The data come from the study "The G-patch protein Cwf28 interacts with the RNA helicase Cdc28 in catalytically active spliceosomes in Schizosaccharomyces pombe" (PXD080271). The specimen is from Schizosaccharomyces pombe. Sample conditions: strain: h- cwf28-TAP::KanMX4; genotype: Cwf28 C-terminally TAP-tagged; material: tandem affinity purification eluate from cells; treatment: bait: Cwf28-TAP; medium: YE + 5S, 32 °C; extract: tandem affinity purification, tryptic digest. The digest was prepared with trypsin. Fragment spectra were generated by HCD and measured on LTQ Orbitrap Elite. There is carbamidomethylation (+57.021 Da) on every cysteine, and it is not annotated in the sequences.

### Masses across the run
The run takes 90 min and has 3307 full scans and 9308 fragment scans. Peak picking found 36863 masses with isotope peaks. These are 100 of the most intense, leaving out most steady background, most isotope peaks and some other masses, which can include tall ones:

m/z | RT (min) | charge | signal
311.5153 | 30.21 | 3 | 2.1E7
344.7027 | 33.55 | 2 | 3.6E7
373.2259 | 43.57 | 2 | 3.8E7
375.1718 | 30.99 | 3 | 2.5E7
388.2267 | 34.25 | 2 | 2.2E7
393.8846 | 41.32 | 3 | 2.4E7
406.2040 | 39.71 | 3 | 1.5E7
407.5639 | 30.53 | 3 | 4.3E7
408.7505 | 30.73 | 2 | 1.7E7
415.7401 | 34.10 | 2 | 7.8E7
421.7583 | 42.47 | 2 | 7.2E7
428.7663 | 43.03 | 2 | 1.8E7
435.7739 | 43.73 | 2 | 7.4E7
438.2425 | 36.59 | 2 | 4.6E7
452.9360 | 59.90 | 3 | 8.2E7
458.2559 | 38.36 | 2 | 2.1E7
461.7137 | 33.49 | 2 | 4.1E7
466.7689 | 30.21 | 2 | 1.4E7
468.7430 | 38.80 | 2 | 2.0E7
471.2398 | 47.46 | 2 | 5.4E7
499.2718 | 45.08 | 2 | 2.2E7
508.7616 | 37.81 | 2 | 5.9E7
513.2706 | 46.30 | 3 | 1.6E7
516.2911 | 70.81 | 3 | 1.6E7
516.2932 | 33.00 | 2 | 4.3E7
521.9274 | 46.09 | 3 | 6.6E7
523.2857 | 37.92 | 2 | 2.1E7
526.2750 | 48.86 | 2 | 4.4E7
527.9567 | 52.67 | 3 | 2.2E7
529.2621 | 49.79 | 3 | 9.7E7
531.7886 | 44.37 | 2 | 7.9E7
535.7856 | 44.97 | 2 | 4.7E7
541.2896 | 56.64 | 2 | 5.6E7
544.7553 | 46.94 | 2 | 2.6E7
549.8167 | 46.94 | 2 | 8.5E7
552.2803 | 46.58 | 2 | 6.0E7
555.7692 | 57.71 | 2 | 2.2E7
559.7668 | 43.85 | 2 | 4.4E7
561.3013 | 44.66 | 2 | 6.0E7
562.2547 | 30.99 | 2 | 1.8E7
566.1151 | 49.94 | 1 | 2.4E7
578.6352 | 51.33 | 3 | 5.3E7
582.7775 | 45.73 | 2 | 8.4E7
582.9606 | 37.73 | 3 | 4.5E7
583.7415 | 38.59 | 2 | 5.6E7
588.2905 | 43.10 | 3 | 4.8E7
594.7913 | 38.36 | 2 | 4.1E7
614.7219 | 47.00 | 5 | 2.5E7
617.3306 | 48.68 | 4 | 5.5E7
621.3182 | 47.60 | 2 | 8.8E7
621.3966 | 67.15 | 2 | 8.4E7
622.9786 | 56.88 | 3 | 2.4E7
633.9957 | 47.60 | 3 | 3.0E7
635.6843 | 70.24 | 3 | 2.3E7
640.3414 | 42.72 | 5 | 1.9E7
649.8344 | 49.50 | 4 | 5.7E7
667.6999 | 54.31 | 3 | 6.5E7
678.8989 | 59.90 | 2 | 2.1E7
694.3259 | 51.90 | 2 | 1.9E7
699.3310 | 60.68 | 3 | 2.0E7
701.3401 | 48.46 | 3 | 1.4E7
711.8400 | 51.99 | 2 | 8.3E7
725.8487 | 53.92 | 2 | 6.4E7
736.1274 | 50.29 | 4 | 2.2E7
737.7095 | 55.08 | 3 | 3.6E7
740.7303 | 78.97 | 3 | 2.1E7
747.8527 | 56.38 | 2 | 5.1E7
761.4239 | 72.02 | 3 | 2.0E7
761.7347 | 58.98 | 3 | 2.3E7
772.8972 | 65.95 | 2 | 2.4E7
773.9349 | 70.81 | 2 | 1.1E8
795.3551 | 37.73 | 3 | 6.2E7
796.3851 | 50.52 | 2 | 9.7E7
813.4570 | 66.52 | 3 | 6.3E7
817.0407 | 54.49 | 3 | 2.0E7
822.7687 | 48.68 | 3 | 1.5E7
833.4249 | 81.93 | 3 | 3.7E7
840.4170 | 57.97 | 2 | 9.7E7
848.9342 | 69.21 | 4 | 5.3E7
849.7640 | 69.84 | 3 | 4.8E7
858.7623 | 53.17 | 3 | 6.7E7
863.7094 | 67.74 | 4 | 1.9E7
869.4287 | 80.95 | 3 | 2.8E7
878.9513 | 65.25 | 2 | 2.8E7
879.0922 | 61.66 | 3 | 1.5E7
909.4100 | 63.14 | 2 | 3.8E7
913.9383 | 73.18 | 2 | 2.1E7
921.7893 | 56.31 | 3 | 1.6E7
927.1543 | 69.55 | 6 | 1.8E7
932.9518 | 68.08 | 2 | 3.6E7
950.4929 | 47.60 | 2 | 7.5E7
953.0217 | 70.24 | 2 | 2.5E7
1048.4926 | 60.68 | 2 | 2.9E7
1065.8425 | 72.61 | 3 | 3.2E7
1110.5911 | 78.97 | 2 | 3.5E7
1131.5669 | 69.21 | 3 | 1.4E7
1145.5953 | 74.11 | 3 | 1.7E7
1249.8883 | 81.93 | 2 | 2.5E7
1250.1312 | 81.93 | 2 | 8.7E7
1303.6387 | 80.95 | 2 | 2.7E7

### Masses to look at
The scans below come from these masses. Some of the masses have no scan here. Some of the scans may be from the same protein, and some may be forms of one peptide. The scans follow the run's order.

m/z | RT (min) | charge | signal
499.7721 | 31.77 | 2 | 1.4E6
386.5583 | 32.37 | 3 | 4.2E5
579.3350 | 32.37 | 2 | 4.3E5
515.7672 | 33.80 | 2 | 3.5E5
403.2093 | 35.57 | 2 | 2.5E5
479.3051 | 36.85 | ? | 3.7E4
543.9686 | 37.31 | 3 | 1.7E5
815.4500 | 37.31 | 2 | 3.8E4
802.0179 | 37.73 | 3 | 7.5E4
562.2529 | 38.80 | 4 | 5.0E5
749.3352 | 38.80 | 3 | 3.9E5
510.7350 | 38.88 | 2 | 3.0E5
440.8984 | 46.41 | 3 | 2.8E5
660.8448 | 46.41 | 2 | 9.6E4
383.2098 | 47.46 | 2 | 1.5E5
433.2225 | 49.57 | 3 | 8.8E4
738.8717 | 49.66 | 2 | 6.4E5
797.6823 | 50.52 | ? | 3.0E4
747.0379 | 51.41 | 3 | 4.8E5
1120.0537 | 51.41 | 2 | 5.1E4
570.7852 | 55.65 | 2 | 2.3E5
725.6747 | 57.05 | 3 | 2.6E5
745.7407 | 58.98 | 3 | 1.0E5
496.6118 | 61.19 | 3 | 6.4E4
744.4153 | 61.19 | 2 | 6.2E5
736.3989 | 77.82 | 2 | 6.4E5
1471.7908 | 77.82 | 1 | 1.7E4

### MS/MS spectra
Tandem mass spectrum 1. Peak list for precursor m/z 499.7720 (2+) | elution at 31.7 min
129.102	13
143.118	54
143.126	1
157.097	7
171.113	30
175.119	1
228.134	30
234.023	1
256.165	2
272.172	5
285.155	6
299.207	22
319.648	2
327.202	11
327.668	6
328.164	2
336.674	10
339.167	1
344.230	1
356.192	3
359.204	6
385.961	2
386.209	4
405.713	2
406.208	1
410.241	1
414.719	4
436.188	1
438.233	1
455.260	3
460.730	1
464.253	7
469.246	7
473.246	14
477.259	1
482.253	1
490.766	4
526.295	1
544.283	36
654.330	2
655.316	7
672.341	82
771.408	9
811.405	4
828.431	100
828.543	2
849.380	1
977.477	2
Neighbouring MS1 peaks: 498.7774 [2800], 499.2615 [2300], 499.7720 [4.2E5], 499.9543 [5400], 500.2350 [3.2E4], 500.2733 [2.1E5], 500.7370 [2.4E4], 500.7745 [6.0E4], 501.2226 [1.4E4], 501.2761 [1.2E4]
Peak assignments: y1 +R at 175.12, y2 +P at 272.17, y3 +S at 359.20, y4 +N at 473.25, y5 +A at 544.28, y6 +Q at 672.34, y6^2 at 336.67, y7 +V at 771.41, y7^2 at 386.21, y8 +G at 828.43, y8^2 at 414.72, y9^2 +V at 464.25, b2 +AV at 171.11, b3 +G at 228.13, b4 +V at 327.20, b5 +Q at 455.26, b6 +A at 526.30, y6-18 at 654.33, y6-17 at 655.32, y6-18^2 at 327.67, y6-17^2 at 328.16, y8-17 at 811.41, y8-18^2 at 405.71, y8-17^2 at 406.21, b5-17 at 438.23, a2 at 143.12, a4 at 299.21, parent-18^2 at 490.77, int. VG-28 at 129.10, int. VG at 157.10, int. VGV at 256.17, int. GVQ at 285.16, int. GVQA at 356.19
Potential peptides:
* AVGVQANSPR, probability 0.99

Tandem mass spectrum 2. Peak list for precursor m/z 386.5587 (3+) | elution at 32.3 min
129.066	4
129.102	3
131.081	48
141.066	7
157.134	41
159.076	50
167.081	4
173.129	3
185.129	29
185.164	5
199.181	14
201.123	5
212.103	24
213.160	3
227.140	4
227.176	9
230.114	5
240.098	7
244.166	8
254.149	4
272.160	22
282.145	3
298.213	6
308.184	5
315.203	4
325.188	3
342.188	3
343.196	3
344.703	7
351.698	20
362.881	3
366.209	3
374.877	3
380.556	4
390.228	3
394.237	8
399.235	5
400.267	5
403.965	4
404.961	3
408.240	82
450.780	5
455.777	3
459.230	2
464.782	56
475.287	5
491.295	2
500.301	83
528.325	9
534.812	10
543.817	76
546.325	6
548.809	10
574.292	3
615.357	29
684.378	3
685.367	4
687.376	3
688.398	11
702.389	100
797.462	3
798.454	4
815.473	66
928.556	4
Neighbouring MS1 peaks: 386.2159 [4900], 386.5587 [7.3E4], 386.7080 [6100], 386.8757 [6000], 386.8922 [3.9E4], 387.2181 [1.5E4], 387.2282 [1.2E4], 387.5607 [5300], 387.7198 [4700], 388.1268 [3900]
Peak assignments: y2 +PK at 244.17, y3 +R at 400.27, y4 +Q at 528.33, y5 +S at 615.36, y5^2 at 308.18, y6 +S at 702.39, y6^2 at 351.70, y7 +L at 815.47, y7^2 at 408.24, y8 +I at 928.56, y8^2 at 464.78, y9^2 +A at 500.30, y10^2 +S at 543.82, y10^3 at 362.88, b2 +AS at 159.08, b3 +A at 230.11, b4 +I at 343.20, y1-18 at 129.10, y2-17 at 227.14, y6-18 at 684.38, y6-17 at 685.37, y7-18 at 797.46, y7-17 at 798.45, y7-18^2 at 399.24, y8-18^2 at 455.78, y9-18^2 at 491.30, y10-18^2 at 534.81, b2-18 at 141.07, b3-18 at 212.10, b4-18 at 325.19, a2 at 131.08, a4 at 315.20, parent-18^3 at 380.56, int. AI-28 at 157.13, int. LS-28 at 173.13, int. AI at 185.13, int. IL-28 at 199.18, int. LS at 201.12, int. IL at 227.18, int. SAI-18 at 254.15, int. SAI at 272.16, int. AIL at 298.21, int. SSQR at 459.23
Potential peptides:
* ASAILSSQRPK, probability 0.99

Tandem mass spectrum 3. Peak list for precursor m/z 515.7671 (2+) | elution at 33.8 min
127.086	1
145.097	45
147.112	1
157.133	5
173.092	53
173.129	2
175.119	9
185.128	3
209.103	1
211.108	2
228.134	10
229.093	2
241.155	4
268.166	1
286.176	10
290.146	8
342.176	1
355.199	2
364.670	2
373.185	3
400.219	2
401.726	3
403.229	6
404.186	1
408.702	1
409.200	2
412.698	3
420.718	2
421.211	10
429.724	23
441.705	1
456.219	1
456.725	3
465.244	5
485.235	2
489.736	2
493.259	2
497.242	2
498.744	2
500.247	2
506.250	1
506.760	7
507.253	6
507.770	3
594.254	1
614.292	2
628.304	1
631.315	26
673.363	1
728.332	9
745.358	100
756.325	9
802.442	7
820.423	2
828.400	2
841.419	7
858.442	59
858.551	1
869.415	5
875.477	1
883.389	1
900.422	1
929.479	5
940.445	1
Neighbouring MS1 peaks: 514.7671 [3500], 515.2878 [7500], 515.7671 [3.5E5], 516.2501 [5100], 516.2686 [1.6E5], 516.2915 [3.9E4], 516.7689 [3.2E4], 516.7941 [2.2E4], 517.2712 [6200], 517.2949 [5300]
Peak assignments: y1 +R at 175.12, y2 +D at 290.15, y3 +I at 403.23, y5 +NN at 631.32, y6 +N at 745.36, y6^2 at 373.19, y7 +I at 858.44, y7^2 at 429.72, y8 +A at 929.48, y8^2 at 465.24, b2 +TA at 173.09, b3 +I at 286.18, b4 +N at 400.22, b6 +NN at 628.30, y4-17 at 500.25, y5-17 at 614.29, y6-17 at 728.33, y6-17^2 at 364.67, y7-17 at 841.42, y7-18^2 at 420.72, y7-17^2 at 421.21, y8-17^2 at 456.73, b3-18 at 268.17, a2 at 145.10, parent-18^2 at 506.76, parent-17^2 at 507.25, int. AI-28 at 157.13, int. AI at 185.13, int. IN at 228.13, int. NN at 229.09, int. INN at 342.18, int. INNN at 456.22
Potential peptides:
* TAINNNIDR, probability 0.99

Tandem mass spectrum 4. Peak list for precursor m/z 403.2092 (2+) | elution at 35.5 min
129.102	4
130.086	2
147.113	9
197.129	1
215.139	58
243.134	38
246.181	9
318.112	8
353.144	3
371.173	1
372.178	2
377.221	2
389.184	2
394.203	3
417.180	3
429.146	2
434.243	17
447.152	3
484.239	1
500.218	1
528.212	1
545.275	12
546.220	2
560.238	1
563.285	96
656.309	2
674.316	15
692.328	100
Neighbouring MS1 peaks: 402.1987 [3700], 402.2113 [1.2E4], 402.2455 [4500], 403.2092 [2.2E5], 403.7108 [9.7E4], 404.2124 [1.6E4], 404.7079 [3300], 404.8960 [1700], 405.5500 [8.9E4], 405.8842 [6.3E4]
Peak assignments: y1 +K at 147.11, y2 +V at 246.18, y3 +M at 377.22, y4 +G at 434.24, y5 +E at 563.29, y6 +E at 692.33, b2 +LE at 243.13, b3 +E at 372.18, b5 +GM at 560.24, y1-18 at 129.10, y1-17 at 130.09, y5-18 at 545.28, y6-18 at 674.32, a2 at 215.14, parent-18^2 at 394.20, int. EGM at 318.11, int. EGMV at 417.18, int. EEGM at 447.15
Potential peptides:
* LEEGMVK, probability 0.99

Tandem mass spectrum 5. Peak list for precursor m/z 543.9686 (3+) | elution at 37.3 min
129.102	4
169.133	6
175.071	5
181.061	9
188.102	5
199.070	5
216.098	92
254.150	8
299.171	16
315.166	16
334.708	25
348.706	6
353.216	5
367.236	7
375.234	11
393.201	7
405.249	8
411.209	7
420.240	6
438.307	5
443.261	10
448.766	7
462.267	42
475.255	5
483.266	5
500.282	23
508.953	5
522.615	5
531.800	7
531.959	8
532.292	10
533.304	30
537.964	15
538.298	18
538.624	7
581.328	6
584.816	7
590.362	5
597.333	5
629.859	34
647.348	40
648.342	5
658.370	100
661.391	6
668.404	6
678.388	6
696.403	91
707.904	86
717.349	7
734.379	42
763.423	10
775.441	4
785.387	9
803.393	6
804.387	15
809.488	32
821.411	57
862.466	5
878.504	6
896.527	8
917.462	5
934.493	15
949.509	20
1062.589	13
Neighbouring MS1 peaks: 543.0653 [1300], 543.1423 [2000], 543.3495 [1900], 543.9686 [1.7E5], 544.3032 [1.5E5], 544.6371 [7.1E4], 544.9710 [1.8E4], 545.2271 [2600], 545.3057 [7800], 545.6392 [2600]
Peak assignments: y3 +TVR at 375.23, y4 +S at 462.27, y5 +A at 533.30, y6 +N at 647.35, y7 +S at 734.38, y8 +S at 821.41, y8^2 at 411.21, y9 +L at 934.49, b4 at 443.26, b5 +G at 500.28, b6 +P at 597.33, b6^2 at 299.17, b7 +V at 696.40, b7^2 at 348.71, b8 +L at 809.49, b8^2 at 405.25, b9 +S at 896.53, b9^2 at 448.77, b12^2 +SNA at 584.82, y7-17 at 717.35, y8-18 at 803.39, y8-17 at 804.39, y9-17 at 917.46, b7-18 at 678.39, b9-18 at 878.50, a7 at 668.40, parent-18^3 at 537.96, parent-17^3 at 538.30, int. SS at 175.07, int. SQ-28 at 188.10, int. SQ at 216.10, int. VGP at 254.15, int. SQV at 315.17, int. VGPV at 353.22, int. GPVL at 367.24
Potential peptides:
* KSQVGPVLSSNASTVR, probability 0.99

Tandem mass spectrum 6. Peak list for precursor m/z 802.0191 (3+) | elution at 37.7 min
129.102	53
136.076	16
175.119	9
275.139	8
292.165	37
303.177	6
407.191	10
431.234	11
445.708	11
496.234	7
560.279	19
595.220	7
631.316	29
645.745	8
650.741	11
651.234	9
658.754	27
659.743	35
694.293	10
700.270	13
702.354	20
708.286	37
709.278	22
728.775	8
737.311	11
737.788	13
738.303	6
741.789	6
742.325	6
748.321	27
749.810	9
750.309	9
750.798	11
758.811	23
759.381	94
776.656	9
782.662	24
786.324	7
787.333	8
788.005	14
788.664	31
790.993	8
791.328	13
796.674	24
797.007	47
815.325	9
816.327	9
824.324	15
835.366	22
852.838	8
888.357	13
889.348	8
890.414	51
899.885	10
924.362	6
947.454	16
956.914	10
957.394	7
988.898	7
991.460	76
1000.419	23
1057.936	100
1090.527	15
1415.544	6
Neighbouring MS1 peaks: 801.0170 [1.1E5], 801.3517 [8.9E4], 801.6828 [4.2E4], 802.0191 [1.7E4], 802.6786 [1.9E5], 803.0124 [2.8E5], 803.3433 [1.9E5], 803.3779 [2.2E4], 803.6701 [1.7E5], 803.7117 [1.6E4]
Peak assignments: no ion series assigned
Potential peptides: no reliable match
A peptide near this m/z would explain some peaks: YKDSNEGEQNEVTM(ox)GAAEQQR, charge 3, m/z 800.68; its peaks: y1 at 175.12, b2 at 292.17, y2 at 303.18, b3 at 407.19, y3 at 431.23, y4 at 560.28, y5 at 631.32, y6 at 702.35, b6 at 737.31

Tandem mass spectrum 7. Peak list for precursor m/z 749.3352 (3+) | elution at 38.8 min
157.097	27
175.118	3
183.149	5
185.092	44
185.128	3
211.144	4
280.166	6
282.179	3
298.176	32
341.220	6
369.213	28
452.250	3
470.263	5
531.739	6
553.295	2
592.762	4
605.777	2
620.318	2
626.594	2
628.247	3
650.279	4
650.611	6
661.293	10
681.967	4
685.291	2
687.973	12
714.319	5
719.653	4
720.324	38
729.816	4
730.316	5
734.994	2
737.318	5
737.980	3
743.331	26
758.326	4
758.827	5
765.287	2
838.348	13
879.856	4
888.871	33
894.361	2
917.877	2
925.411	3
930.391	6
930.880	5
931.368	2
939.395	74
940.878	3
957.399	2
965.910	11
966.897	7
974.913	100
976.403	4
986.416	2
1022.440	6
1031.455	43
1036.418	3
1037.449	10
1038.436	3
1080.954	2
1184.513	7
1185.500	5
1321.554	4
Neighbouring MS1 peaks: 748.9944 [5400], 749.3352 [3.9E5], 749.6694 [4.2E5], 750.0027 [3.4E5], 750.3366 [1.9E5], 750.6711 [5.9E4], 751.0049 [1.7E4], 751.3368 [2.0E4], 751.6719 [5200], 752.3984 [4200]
Peak assignments: y1 +R at 175.12, y5 at 620.32, y8 +CEQ at 1037.45, y9 +F at 1184.51, y9^2 at 592.76, y10^2 +H at 661.29, y11^2 +H at 729.82, y12^2 +G at 758.33, y13^2 +C at 838.35, y14^2 +T at 888.87, y15^2 +T at 939.40, y16^2 +A at 974.91, y16^3 at 650.28, y17^2 +I at 1031.46, y17^3 at 687.97, y18^3 +P at 720.32, b2 +SP at 185.09, b3 +I at 298.18, b4 +A at 369.21, b5 +T at 470.26, b9 at 925.41, b10^2 +H at 531.74, b12^2 +FC at 685.29, y15-18^2 at 930.39, y15-17^2 at 930.88, y16-18^2 at 965.91, b3-18 at 280.17, b5-18 at 452.25, b6-18 at 553.30, a2 at 157.10, a4 at 341.22, parent-18^3 at 743.33, int. PI-28 at 183.15, int. IA at 185.13, int. PI at 211.14, int. PIA at 282.18, y16^3+i at 650.61, y11^2+i at 730.32, y12^2+i at 758.83
Potential peptides:
* SPIATTCGHHFCEQCAITR, probability 0.99

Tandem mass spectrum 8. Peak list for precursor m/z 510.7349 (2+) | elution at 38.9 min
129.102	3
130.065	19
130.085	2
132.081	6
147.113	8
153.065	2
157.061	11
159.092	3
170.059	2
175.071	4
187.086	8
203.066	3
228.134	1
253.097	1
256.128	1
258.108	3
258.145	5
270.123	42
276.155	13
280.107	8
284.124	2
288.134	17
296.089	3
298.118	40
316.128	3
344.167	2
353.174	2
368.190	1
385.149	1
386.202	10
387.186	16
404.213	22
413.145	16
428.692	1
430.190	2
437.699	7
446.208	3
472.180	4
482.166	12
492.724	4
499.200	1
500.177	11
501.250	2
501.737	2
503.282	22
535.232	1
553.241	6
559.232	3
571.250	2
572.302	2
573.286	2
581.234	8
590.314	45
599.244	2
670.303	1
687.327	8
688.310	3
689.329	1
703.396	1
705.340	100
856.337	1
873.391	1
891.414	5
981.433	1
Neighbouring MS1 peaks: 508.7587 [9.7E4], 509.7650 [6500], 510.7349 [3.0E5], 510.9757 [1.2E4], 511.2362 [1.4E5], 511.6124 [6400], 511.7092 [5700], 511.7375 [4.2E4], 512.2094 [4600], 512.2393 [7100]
Peak assignments: y1 +K at 147.11, y2 +E at 276.16, y3 +Q at 404.21, y4 +V at 503.28, y5 +S at 590.31, y6 +D at 705.34, y6^2 at 353.17, y7 +W at 891.41, y7^2 at 446.21, b2 +EW at 316.13, y1-18 at 129.10, y1-17 at 130.09, y2-18 at 258.15, y3-18 at 386.20, y3-17 at 387.19, y5-18 at 572.30, y5-17 at 573.29, y6-18 at 687.33, y6-17 at 688.31, y6-18^2 at 344.17, y7-17^2 at 437.70, b2-18 at 298.12, b3-18 at 413.15, b4-18 at 500.18, b5-18 at 599.24, a2 at 288.13, int. DS-28 at 175.07, int. DS at 203.07, int. VQ at 228.13, int. QE at 258.11, int. DSVQ at 430.19, immonium W at 159.09
Potential peptides:
* EWDSVQEK, probability 0.99

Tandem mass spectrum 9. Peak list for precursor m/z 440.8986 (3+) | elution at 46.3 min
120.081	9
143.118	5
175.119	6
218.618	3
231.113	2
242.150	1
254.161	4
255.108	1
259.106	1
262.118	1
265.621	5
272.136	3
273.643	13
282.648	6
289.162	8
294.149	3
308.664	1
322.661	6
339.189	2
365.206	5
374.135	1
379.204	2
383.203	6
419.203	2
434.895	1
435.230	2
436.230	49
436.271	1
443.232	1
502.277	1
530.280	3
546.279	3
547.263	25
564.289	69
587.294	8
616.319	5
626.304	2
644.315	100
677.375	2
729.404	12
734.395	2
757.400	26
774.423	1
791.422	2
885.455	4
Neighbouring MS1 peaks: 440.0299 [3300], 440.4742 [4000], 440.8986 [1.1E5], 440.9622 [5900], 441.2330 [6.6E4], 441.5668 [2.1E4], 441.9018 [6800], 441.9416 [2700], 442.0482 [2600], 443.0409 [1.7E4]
Peak assignments: y1 +R at 175.12, y2 +N at 289.16, y3 +F at 436.23, y3^2 at 218.62, y4 +Q at 564.29, y4^2 at 282.65, y5 +I at 677.38, y5^2 at 339.19, y6 +G at 734.40, y7 +G at 791.42, b2 +RP at 254.16, b3 +E at 383.20, b5 +FG at 587.29, b5^2 at 294.15, b6 +G at 644.32, b6^2 at 322.66, b7 +I at 757.40, b7^2 at 379.20, b8 +Q at 885.46, b8^2 at 443.23, y2-17 at 272.14, y3-17 at 419.20, y4-18 at 546.28, y4-17 at 547.26, b6-18 at 626.30, a6 at 616.32, a7 at 729.40, parent-18^3 at 434.90, int. IQ at 242.15, int. FN at 262.12, immonium F at 120.08
Potential peptides:
* RPEFGGIQFNR, probability 0.99

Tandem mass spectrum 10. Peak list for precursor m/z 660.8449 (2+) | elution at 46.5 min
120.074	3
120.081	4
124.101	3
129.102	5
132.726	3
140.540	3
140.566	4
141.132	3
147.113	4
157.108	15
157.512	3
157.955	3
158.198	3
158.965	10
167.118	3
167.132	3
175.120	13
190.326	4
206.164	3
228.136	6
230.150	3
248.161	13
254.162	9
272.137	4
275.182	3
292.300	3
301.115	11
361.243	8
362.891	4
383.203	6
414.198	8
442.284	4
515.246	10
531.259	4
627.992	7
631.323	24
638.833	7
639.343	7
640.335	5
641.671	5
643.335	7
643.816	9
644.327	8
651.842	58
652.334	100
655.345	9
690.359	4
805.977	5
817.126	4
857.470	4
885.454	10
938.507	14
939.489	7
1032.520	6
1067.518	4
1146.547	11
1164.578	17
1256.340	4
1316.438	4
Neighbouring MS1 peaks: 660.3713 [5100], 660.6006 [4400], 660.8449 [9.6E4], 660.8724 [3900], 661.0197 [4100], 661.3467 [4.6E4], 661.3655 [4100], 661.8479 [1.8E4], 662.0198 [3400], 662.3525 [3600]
Same neutral mass as scan 9, at another charge and at about the same time. The peaks in common include that scan's b2, b3, b6, b8 and y1.
Peak assignments: y1 +R at 175.12, y9 at 1067.52, y10 +P at 1164.58, b2 +RP at 254.16, b3 +E at 383.20, b6 +FGG at 644.33, b8 +IQ at 885.45, b9 +F at 1032.52, b10 +N at 1146.55, y1-18 at 157.11, y2-17 at 272.14, parent-18^2 at 651.84, parent-17^2 at 652.33, immonium F at 120.08
Potential peptides:
* RPEFGGIQFNR, probability 0.99

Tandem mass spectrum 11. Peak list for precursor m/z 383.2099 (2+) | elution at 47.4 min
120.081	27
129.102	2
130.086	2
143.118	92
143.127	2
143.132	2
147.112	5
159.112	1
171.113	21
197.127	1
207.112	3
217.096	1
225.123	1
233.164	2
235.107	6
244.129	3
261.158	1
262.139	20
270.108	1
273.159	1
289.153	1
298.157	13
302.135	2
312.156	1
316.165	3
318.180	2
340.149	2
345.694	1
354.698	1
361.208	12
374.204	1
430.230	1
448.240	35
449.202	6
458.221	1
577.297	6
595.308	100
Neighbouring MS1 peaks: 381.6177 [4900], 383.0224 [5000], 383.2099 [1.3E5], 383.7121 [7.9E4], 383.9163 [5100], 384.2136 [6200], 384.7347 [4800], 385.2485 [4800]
Peak assignments: y1 +K at 147.11, y2 +D at 262.14, y3 +V at 361.21, y4 +S at 448.24, y5 +F at 595.31, y5^2 at 298.16, y6^2 +L at 354.70, b2 +GL at 171.11, b3 +F at 318.18, y1-18 at 129.10, y1-17 at 130.09, y2-18 at 244.13, y4-18 at 430.23, y5-18 at 577.30, y5-18^2 at 289.15, y6-18^2 at 345.69, a2 at 143.12, parent-18^2 at 374.20, int. FS-28 at 207.11, int. FS-18 at 217.10, int. LF-28 at 233.16, int. FS at 235.11, int. LF at 261.16, int. SVD at 302.14, int. FSVD at 449.20, immonium F at 120.08
Potential peptides:
* GLFSVDK, probability 0.99

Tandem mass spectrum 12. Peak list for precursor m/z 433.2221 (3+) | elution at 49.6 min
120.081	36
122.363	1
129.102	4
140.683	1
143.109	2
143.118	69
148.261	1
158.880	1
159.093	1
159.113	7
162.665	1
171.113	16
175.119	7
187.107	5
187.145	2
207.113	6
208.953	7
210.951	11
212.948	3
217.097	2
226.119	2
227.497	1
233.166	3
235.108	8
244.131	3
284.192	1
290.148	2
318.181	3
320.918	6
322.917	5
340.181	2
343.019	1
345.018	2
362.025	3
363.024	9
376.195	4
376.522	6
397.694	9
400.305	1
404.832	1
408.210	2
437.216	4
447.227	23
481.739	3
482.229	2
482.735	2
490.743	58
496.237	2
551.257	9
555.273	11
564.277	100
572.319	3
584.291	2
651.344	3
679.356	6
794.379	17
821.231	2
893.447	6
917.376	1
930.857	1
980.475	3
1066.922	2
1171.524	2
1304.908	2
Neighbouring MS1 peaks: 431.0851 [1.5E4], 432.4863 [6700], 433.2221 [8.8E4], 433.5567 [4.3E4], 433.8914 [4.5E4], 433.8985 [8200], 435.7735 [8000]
Against scan 11, the neutral mass is about 532.24 Da heavier. Recurring here: scan 11's b2 and b3. Shifted by that mass, divided by the ion's charge: scan 11's y1 to 679.36 (y5 here), y2 to 794.38 (y6 here), y3 to 893.45 (y7 here), y4 to 980.48 (y8 here), y5^2 to 564.28 (y9^2 here).
Peak assignments: y1 +R at 175.12, y2 +D at 290.15, y3 +F at 437.22, y4 +N at 551.26, y5 +K at 679.36, y5^2 at 340.18, y6 +D at 794.38, y6^2 at 397.69, y7 +V at 893.45, y7^2 at 447.23, y8 +S at 980.48, y8^2 at 490.74, y9^2 +F at 564.28, y9^3 at 376.52, b2 +GL at 171.11, b3 +F at 318.18, y8-18^2 at 481.74, y8-17^2 at 482.23, y9-18^2 at 555.27, a2 at 143.12, int. SV-28 at 159.11, int. SV at 187.11, int. FS-28 at 207.11, int. FS-18 at 217.10, int. FS at 235.11, int. DK at 244.13, immonium F at 120.08, y8-17^2+i at 482.74
Potential peptides:
* GLFSVDKNFDR, probability 0.99

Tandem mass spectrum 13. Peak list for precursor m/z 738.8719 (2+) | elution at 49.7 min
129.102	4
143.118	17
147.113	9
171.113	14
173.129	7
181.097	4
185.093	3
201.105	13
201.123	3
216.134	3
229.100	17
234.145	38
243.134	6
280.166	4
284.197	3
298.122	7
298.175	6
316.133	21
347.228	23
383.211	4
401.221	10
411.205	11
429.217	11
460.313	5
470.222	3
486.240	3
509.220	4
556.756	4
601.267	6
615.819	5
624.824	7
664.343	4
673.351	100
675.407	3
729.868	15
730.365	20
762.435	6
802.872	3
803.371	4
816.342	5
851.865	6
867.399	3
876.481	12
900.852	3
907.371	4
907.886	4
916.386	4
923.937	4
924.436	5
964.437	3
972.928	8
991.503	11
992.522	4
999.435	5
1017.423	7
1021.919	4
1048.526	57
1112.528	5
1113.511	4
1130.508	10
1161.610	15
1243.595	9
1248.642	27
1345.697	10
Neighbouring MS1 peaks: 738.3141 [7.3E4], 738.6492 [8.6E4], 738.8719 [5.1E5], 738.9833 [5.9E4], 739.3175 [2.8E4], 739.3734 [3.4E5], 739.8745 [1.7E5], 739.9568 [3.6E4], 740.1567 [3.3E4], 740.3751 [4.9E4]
Peak assignments: y1 +K at 147.11, y2 +S at 234.15, y3 +I at 347.23, y4 +I at 460.31, y6 +NT at 675.41, y7 +S at 762.44, y8 +N at 876.48, y9 +D at 991.50, y10 +G at 1048.53, y11 +L at 1161.61, y12 +S at 1248.64, y12^2 at 624.82, y13 +P at 1345.70, y13^2 at 673.35, b2 +MP at 229.10, b3 +S at 316.13, b4 +L at 429.22, b5 +G at 486.24, b6 +D at 601.27, b9 +NSN at 916.39, b10 +T at 1017.42, b11 +I at 1130.51, b12 +I at 1243.60, y1-18 at 129.10, y2-18 at 216.13, y12-18^2 at 615.82, y13-18^2 at 664.34, b3-18 at 298.12, b4-18 at 411.21, a2 at 201.11, a4 at 401.22, parent-18^2 at 729.87, parent-17^2 at 730.37, int. LG-28 at 143.12, int. LG at 171.11, int. SL-28 at 173.13, int. PS at 185.09, int. SL at 201.12, int. PSL-18 at 280.17, int. PSL at 298.18, int. PSLGD at 470.22
Potential peptides:
* MPSLGDNSNTIISK, probability 0.99

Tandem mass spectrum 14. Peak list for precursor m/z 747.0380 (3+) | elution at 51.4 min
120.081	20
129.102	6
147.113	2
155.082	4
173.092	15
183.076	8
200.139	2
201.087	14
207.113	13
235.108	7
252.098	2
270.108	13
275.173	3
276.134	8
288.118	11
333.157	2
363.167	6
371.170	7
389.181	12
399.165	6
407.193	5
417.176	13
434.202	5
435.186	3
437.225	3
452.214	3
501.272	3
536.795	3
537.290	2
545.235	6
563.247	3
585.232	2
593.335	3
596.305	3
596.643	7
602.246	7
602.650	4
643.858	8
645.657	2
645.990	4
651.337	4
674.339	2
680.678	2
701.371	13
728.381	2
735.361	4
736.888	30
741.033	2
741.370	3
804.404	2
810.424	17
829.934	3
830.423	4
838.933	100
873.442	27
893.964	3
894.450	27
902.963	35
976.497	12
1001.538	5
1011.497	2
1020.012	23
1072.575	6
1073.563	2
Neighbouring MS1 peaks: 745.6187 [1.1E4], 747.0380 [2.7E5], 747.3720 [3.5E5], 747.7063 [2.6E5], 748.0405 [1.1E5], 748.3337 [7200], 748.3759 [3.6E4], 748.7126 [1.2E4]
Peak assignments: y1 +K at 147.11, y2 +Q at 275.17, y8 at 873.44, y8^2 at 437.23, y9 +K at 1001.54, y9^2 at 501.27, y10 +A at 1072.58, y10^2 at 536.80, y11^2 +L at 593.34, y12^2 +T at 643.86, y13^2 +D at 701.37, y14^2 +A at 736.89, y15^2 +F at 810.42, y16^2 +G at 838.93, y17^2 +Q at 902.96, y18^2 +F at 976.50, y18^3 at 651.34, y19^2 +S at 1020.01, b2 +EA at 201.09, b3 +S at 288.12, b4 +F at 435.19, b5 +Q at 563.25, y1-18 at 129.10, y14-17^2 at 728.38, y16-18^2 at 829.93, y16-17^2 at 830.42, y17-18^2 at 893.96, y17-17^2 at 894.45, y19-17^2 at 1011.50, b2-18 at 183.08, b3-18 at 270.11, b4-18 at 417.18, b5-18 at 545.24, a2 at 173.09, a4 at 407.19, parent-18^3 at 741.03, int. AK at 200.14, int. SF-28 at 207.11, int. SF at 235.11, int. FQ at 276.13, int. FQG at 333.16, int. SFQ at 363.17, int. ASFQ at 434.20, immonium F at 120.08, parent-18^3+i at 741.37
Potential peptides:
* EASFQGFADTLAKPNTSAQQK, probability 0.99

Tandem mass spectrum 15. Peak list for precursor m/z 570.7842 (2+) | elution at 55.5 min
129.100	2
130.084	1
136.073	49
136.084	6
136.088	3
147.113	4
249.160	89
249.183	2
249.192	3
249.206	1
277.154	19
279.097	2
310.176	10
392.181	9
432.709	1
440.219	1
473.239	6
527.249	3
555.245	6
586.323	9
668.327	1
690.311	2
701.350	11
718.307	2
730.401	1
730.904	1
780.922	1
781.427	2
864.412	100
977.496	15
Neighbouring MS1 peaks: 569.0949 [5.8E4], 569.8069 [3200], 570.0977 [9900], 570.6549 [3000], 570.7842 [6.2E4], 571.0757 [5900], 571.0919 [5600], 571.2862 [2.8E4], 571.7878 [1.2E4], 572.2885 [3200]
Peak assignments: y1 +K at 147.11, y2 +Y at 310.18, y3 +Y at 473.24, y4 +L at 586.32, y5 +D at 701.35, y6 +Y at 864.41, y6^2 at 432.71, y7 +I at 977.50, b2 +YI at 277.15, b3 +Y at 440.22, b4 +D at 555.25, b5 +L at 668.33, y1-17 at 130.08, a2 at 249.16, a4 at 527.25, int. YD at 279.10, int. IYD at 392.18, immonium Y at 136.07
Potential peptides:
* YIYDLYYK, probability 0.99

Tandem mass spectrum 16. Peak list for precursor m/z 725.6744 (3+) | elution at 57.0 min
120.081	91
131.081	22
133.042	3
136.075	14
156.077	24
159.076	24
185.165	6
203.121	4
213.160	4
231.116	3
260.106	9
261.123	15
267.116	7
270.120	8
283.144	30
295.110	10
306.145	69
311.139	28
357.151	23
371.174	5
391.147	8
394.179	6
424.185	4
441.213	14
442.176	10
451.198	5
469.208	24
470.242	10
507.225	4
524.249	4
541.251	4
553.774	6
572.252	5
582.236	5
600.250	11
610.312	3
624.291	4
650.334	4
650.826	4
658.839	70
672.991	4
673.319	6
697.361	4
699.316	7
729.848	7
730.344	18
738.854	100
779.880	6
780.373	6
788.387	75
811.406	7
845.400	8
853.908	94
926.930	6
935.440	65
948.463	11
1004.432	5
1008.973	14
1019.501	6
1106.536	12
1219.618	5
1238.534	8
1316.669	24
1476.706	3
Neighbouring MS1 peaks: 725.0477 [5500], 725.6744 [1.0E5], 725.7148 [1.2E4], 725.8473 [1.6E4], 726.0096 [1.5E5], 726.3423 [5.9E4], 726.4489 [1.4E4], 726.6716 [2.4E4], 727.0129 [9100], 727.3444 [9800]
Peak assignments: y1 +H at 156.08, y2 +N at 270.12, y3 +S at 357.15, y6 +NII at 697.36, y7 +N at 811.41, y8 +H at 948.46, y9 +A at 1019.50, y10 +S at 1106.54, y10^2 at 553.77, y11 +L at 1219.62, y11^2 at 610.31, y12 +P at 1316.67, y12^2 at 658.84, y13 +C at 1476.71, y13^2 at 738.85, y14^2 +V at 788.39, y15^2 +M at 853.91, y16^2 +Y at 935.44, y17^2 +F at 1008.97, b2 +SA at 159.08, b3 +F at 306.15, b4 +Y at 469.21, b5 +M at 600.25, b6 +V at 699.32, y13-18^2 at 729.85, y13-17^2 at 730.34, y14-17^2 at 779.88, y15-17^2 at 845.40, y16-17^2 at 926.93, b4-18 at 451.20, b5-18 at 582.24, a2 at 131.08, a4 at 441.21, a5 at 572.25, int. MV-28 at 203.12, int. MV at 231.12, int. VC at 260.11, int. YM-28 at 267.12, int. FY-28 at 283.14, int. YM at 295.11, int. FY at 311.14, int. CPL at 371.17, int. MVC at 391.15, int. YMV at 394.18, int. FYM at 442.18, int. VCPL at 470.24, int. FYMV at 541.25, immonium F at 120.08, immonium C(cam) at 133.04, immonium Y at 136.08
Potential peptides:
* SAFYMVCPLSAHNNIISNH, probability 0.99

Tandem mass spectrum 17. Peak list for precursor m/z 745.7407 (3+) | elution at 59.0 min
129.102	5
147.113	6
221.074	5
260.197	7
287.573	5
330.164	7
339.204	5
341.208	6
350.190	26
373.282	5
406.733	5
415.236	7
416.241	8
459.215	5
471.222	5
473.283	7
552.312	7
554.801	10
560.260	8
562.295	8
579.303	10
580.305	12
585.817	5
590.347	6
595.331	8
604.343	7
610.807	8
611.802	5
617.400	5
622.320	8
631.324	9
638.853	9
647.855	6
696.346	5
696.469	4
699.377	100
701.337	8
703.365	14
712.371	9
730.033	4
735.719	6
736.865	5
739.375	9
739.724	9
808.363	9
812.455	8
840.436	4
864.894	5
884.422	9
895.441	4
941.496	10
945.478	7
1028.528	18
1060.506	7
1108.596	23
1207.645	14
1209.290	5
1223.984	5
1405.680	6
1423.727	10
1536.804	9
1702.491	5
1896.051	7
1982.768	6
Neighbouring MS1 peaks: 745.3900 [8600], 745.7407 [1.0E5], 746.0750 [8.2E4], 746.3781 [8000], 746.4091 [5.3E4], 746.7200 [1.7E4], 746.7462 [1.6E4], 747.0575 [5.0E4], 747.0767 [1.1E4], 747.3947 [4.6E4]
Peak assignments: y4 at 473.28, y6 +PE at 699.38, y6^2 at 350.19, y7 +L at 812.46, y7^2 at 406.73, y8 +E at 941.50, y9 +S at 1028.53, b11 at 1108.60, b11^2 at 554.80, b12 +V at 1207.65, b12^2 at 604.34, b13^2 +S at 647.86, b14 +E at 1423.73, b14^2 at 712.37, b15 +L at 1536.80, b12-18^2 at 595.33, b13-18^2 at 638.85, b14-18^2 at 703.37, parent-18^3 at 739.72, int. SEL at 330.16
Potential peptides:
* LGSLLHLTSEGVSELPEAVQR, probability 0.90

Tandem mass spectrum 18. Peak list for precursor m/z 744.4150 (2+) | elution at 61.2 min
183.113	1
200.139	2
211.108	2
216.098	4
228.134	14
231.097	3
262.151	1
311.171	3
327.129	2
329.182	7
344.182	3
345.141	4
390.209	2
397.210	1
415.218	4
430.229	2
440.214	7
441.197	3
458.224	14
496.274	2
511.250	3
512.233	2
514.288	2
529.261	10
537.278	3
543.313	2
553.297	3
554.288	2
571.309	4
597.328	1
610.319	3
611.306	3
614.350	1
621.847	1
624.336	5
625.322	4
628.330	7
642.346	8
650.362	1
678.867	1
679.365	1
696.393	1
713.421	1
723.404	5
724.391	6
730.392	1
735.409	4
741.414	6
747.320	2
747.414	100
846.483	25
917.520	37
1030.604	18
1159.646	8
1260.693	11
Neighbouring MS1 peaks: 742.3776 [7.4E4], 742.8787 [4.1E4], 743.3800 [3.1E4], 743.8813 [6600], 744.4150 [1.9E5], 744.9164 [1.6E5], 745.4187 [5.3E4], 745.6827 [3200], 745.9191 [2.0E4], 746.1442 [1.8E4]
Peak assignments: y2 +SR at 262.15, y3 +Q at 390.21, y4 +F at 537.28, y5 +I at 650.36, y6 +P at 747.41, y7 +V at 846.48, y8 +A at 917.52, y9 +L at 1030.60, y10 +E at 1159.65, y11 +T at 1260.69, b2 +IN at 228.13, b3 +T at 329.18, b4 +E at 458.22, b5 +L at 571.31, b6 +A at 642.35, b7 +V at 741.41, y6-17 at 730.39, y11-18^2 at 621.85, y12-18^2 at 678.87, y12-17^2 at 679.37, b2-17 at 211.11, b3-18 at 311.17, b4-18 at 440.21, b4-17 at 441.20, b5-18 at 553.30, b5-17 at 554.29, b6-18 at 624.34, b6-17 at 625.32, b7-18 at 723.40, b7-17 at 724.39, a2 at 200.14, a4 at 430.23, a5 at 543.31, a6 at 614.35, a7 at 713.42, parent-18^2 at 735.41, int. NT at 216.10, int. TE at 231.10, int. NTE-18 at 327.13, int. TEL at 344.18, int. NTE at 345.14, int. TELA at 415.22
Potential peptides:
* INTELAVPIFQSR, probability 0.99

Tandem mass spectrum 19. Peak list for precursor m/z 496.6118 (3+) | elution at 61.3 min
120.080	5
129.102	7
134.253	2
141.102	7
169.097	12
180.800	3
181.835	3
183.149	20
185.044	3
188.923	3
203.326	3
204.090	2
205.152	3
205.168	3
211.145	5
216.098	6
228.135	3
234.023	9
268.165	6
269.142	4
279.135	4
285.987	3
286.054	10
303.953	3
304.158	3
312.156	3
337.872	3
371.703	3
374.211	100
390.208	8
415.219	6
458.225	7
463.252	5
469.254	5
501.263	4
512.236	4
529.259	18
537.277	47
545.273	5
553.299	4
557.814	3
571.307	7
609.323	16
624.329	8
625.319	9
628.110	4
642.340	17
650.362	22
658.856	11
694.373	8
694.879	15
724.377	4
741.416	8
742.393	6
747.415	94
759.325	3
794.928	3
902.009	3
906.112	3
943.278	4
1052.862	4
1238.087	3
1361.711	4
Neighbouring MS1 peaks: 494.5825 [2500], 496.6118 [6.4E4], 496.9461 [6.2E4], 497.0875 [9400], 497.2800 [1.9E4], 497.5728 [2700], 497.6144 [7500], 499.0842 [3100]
The same neutral mass as scan 18, at another charge and at about the same time. The peaks in common include scan 18's b4, b5, b6, b7, y3, y4, y5 and y6.
Peak assignments: y3 +QSR at 390.21, y4 +F at 537.28, y4^2 at 269.14, y5 +I at 650.36, y6 +P at 747.42, y6^2 at 374.21, b2 +IN at 228.14, b4 +TE at 458.23, b5 +L at 571.31, b6 +A at 642.34, b7 +V at 741.42, b3-17 at 312.16, b5-18 at 553.30, b6-18 at 624.33, b6-17 at 625.32, b7-17 at 724.38, int. PI-28 at 183.15, int. PI at 211.15, int. NT at 216.10, int. AVP at 268.17, int. TELA at 415.22, immonium F at 120.08
Potential peptides:
* INTELAVPIFQSR, probability 0.99

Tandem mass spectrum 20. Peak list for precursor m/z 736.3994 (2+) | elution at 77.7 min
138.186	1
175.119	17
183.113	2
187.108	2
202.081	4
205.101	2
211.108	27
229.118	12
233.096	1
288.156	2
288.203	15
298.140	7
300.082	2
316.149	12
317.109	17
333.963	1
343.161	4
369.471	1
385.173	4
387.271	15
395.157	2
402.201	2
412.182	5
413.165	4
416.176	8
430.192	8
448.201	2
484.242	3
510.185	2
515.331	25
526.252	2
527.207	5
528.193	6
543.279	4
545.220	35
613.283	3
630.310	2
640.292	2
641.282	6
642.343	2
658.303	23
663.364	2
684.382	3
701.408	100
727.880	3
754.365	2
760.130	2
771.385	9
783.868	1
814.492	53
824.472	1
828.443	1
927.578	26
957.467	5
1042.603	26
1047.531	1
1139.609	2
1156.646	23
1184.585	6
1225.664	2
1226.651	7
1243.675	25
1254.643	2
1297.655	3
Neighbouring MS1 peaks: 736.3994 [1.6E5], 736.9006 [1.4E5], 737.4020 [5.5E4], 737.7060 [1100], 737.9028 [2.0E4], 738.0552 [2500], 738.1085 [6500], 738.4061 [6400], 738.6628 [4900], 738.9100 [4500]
Peak assignments: y1 +R at 175.12, y2 +I at 288.20, y3 +V at 387.27, y4 +Q at 515.33, y5 +W at 701.41, y6 +I at 814.49, y7 +L at 927.58, y8 +D at 1042.60, y9 +N at 1156.65, y10 +S at 1243.68, b2 +(ac)-SV at 229.12, b3 +S at 316.15, b4 +N at 430.19, b5 +D at 545.22, b6 +L at 658.30, b7 +I at 771.39, b8 +W at 957.47, b10 +QV at 1184.59, y5-17 at 684.38, y9-17 at 1139.61, y10-18 at 1225.66, y10-17 at 1226.65, y11-17^2 at 663.36, b2-18 at 211.11, b3-18 at 298.14, b4-18 at 412.18, b4-17 at 413.17, b5-18 at 527.21, b5-17 at 528.19, b6-18 at 640.29, b6-17 at 641.28, b7-17 at 754.37, a3 at 288.16, a6 at 630.31, parent-17^2 at 727.88, int. VS at 187.11, int. SN at 202.08, int. SND at 317.11, int. NDL at 343.16, int. VSND at 416.18
Potential peptides:
* (ac)-SVSNDLIWQVIR, probability 0.99

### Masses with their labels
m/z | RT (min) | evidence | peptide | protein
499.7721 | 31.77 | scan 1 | AVGVQANSPR | rpl44
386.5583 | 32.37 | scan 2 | ASAILSSQRPK | rpl44
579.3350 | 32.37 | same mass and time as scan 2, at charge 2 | ASAILSSQRPK | rpl44
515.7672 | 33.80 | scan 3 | TAINNNIDR | cwf24
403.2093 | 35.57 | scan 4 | LEEGMVK | cwf24 (or a close relative)
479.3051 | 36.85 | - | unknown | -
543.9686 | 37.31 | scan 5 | KSQVGPVLSSNASTVR | cwf24
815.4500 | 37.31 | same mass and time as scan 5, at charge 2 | KSQVGPVLSSNASTVR | cwf24
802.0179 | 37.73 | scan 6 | unknown | -
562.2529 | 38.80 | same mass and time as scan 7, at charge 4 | SPIATTCGHHFCEQCAITR | cwf24
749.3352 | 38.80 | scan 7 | SPIATTCGHHFCEQCAITR | cwf24
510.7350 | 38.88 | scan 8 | EWDSVQEK | cwf24
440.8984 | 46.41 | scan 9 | RPEFGGIQFNR | rpl44
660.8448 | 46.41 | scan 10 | RPEFGGIQFNR | rpl44
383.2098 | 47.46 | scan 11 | GLFSVDK | cwf24
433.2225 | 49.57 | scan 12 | GLFSVDKNFDR | cwf24
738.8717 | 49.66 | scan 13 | MPSLGDNSNTIISK | cwf24
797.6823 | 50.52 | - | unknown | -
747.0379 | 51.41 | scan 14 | EASFQGFADTLAKPNTSAQQK | cwf24
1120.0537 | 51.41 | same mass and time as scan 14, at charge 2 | EASFQGFADTLAKPNTSAQQK | cwf24
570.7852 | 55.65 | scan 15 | YIYDLYYK | cwf14
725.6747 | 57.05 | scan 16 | SAFYMVCPLSAHNNIISNH | cwf24
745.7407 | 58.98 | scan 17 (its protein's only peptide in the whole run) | LGSLLHLTSEGVSELPEAVQR | SPCC364.06 (rests on one peptide)
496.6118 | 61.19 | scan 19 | INTELAVPIFQSR | cwf24
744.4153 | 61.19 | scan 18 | INTELAVPIFQSR | cwf24
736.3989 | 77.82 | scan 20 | (ac)-SVSNDLIWQVIR | rpl44
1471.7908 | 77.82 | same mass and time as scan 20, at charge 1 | (ac)-SVSNDLIWQVIR | rpl44

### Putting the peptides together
- Scans 1, 2, 9, 10 and 20: 4 peptides of Large ribosomal subunit protein eL28 (rpl44, O14069). These scans cover residues 2-13, 22-32, 53-62 and 120-130 of its 134 residues.
- Scans 3, 4, 5, 7, 8, 11, 12, 13, 14, 16, 18 and 19: 11 peptides of Pre-mRNA-splicing factor cwf24 (cwf24, Q9P6R8). These scans cover residues 16-28, 163-178, 223-230, 237-243, 263-281, 297-307, 344-378, 469-477 and 515-533 of its 533 residues. 1 of the peptides could also come from a close relative.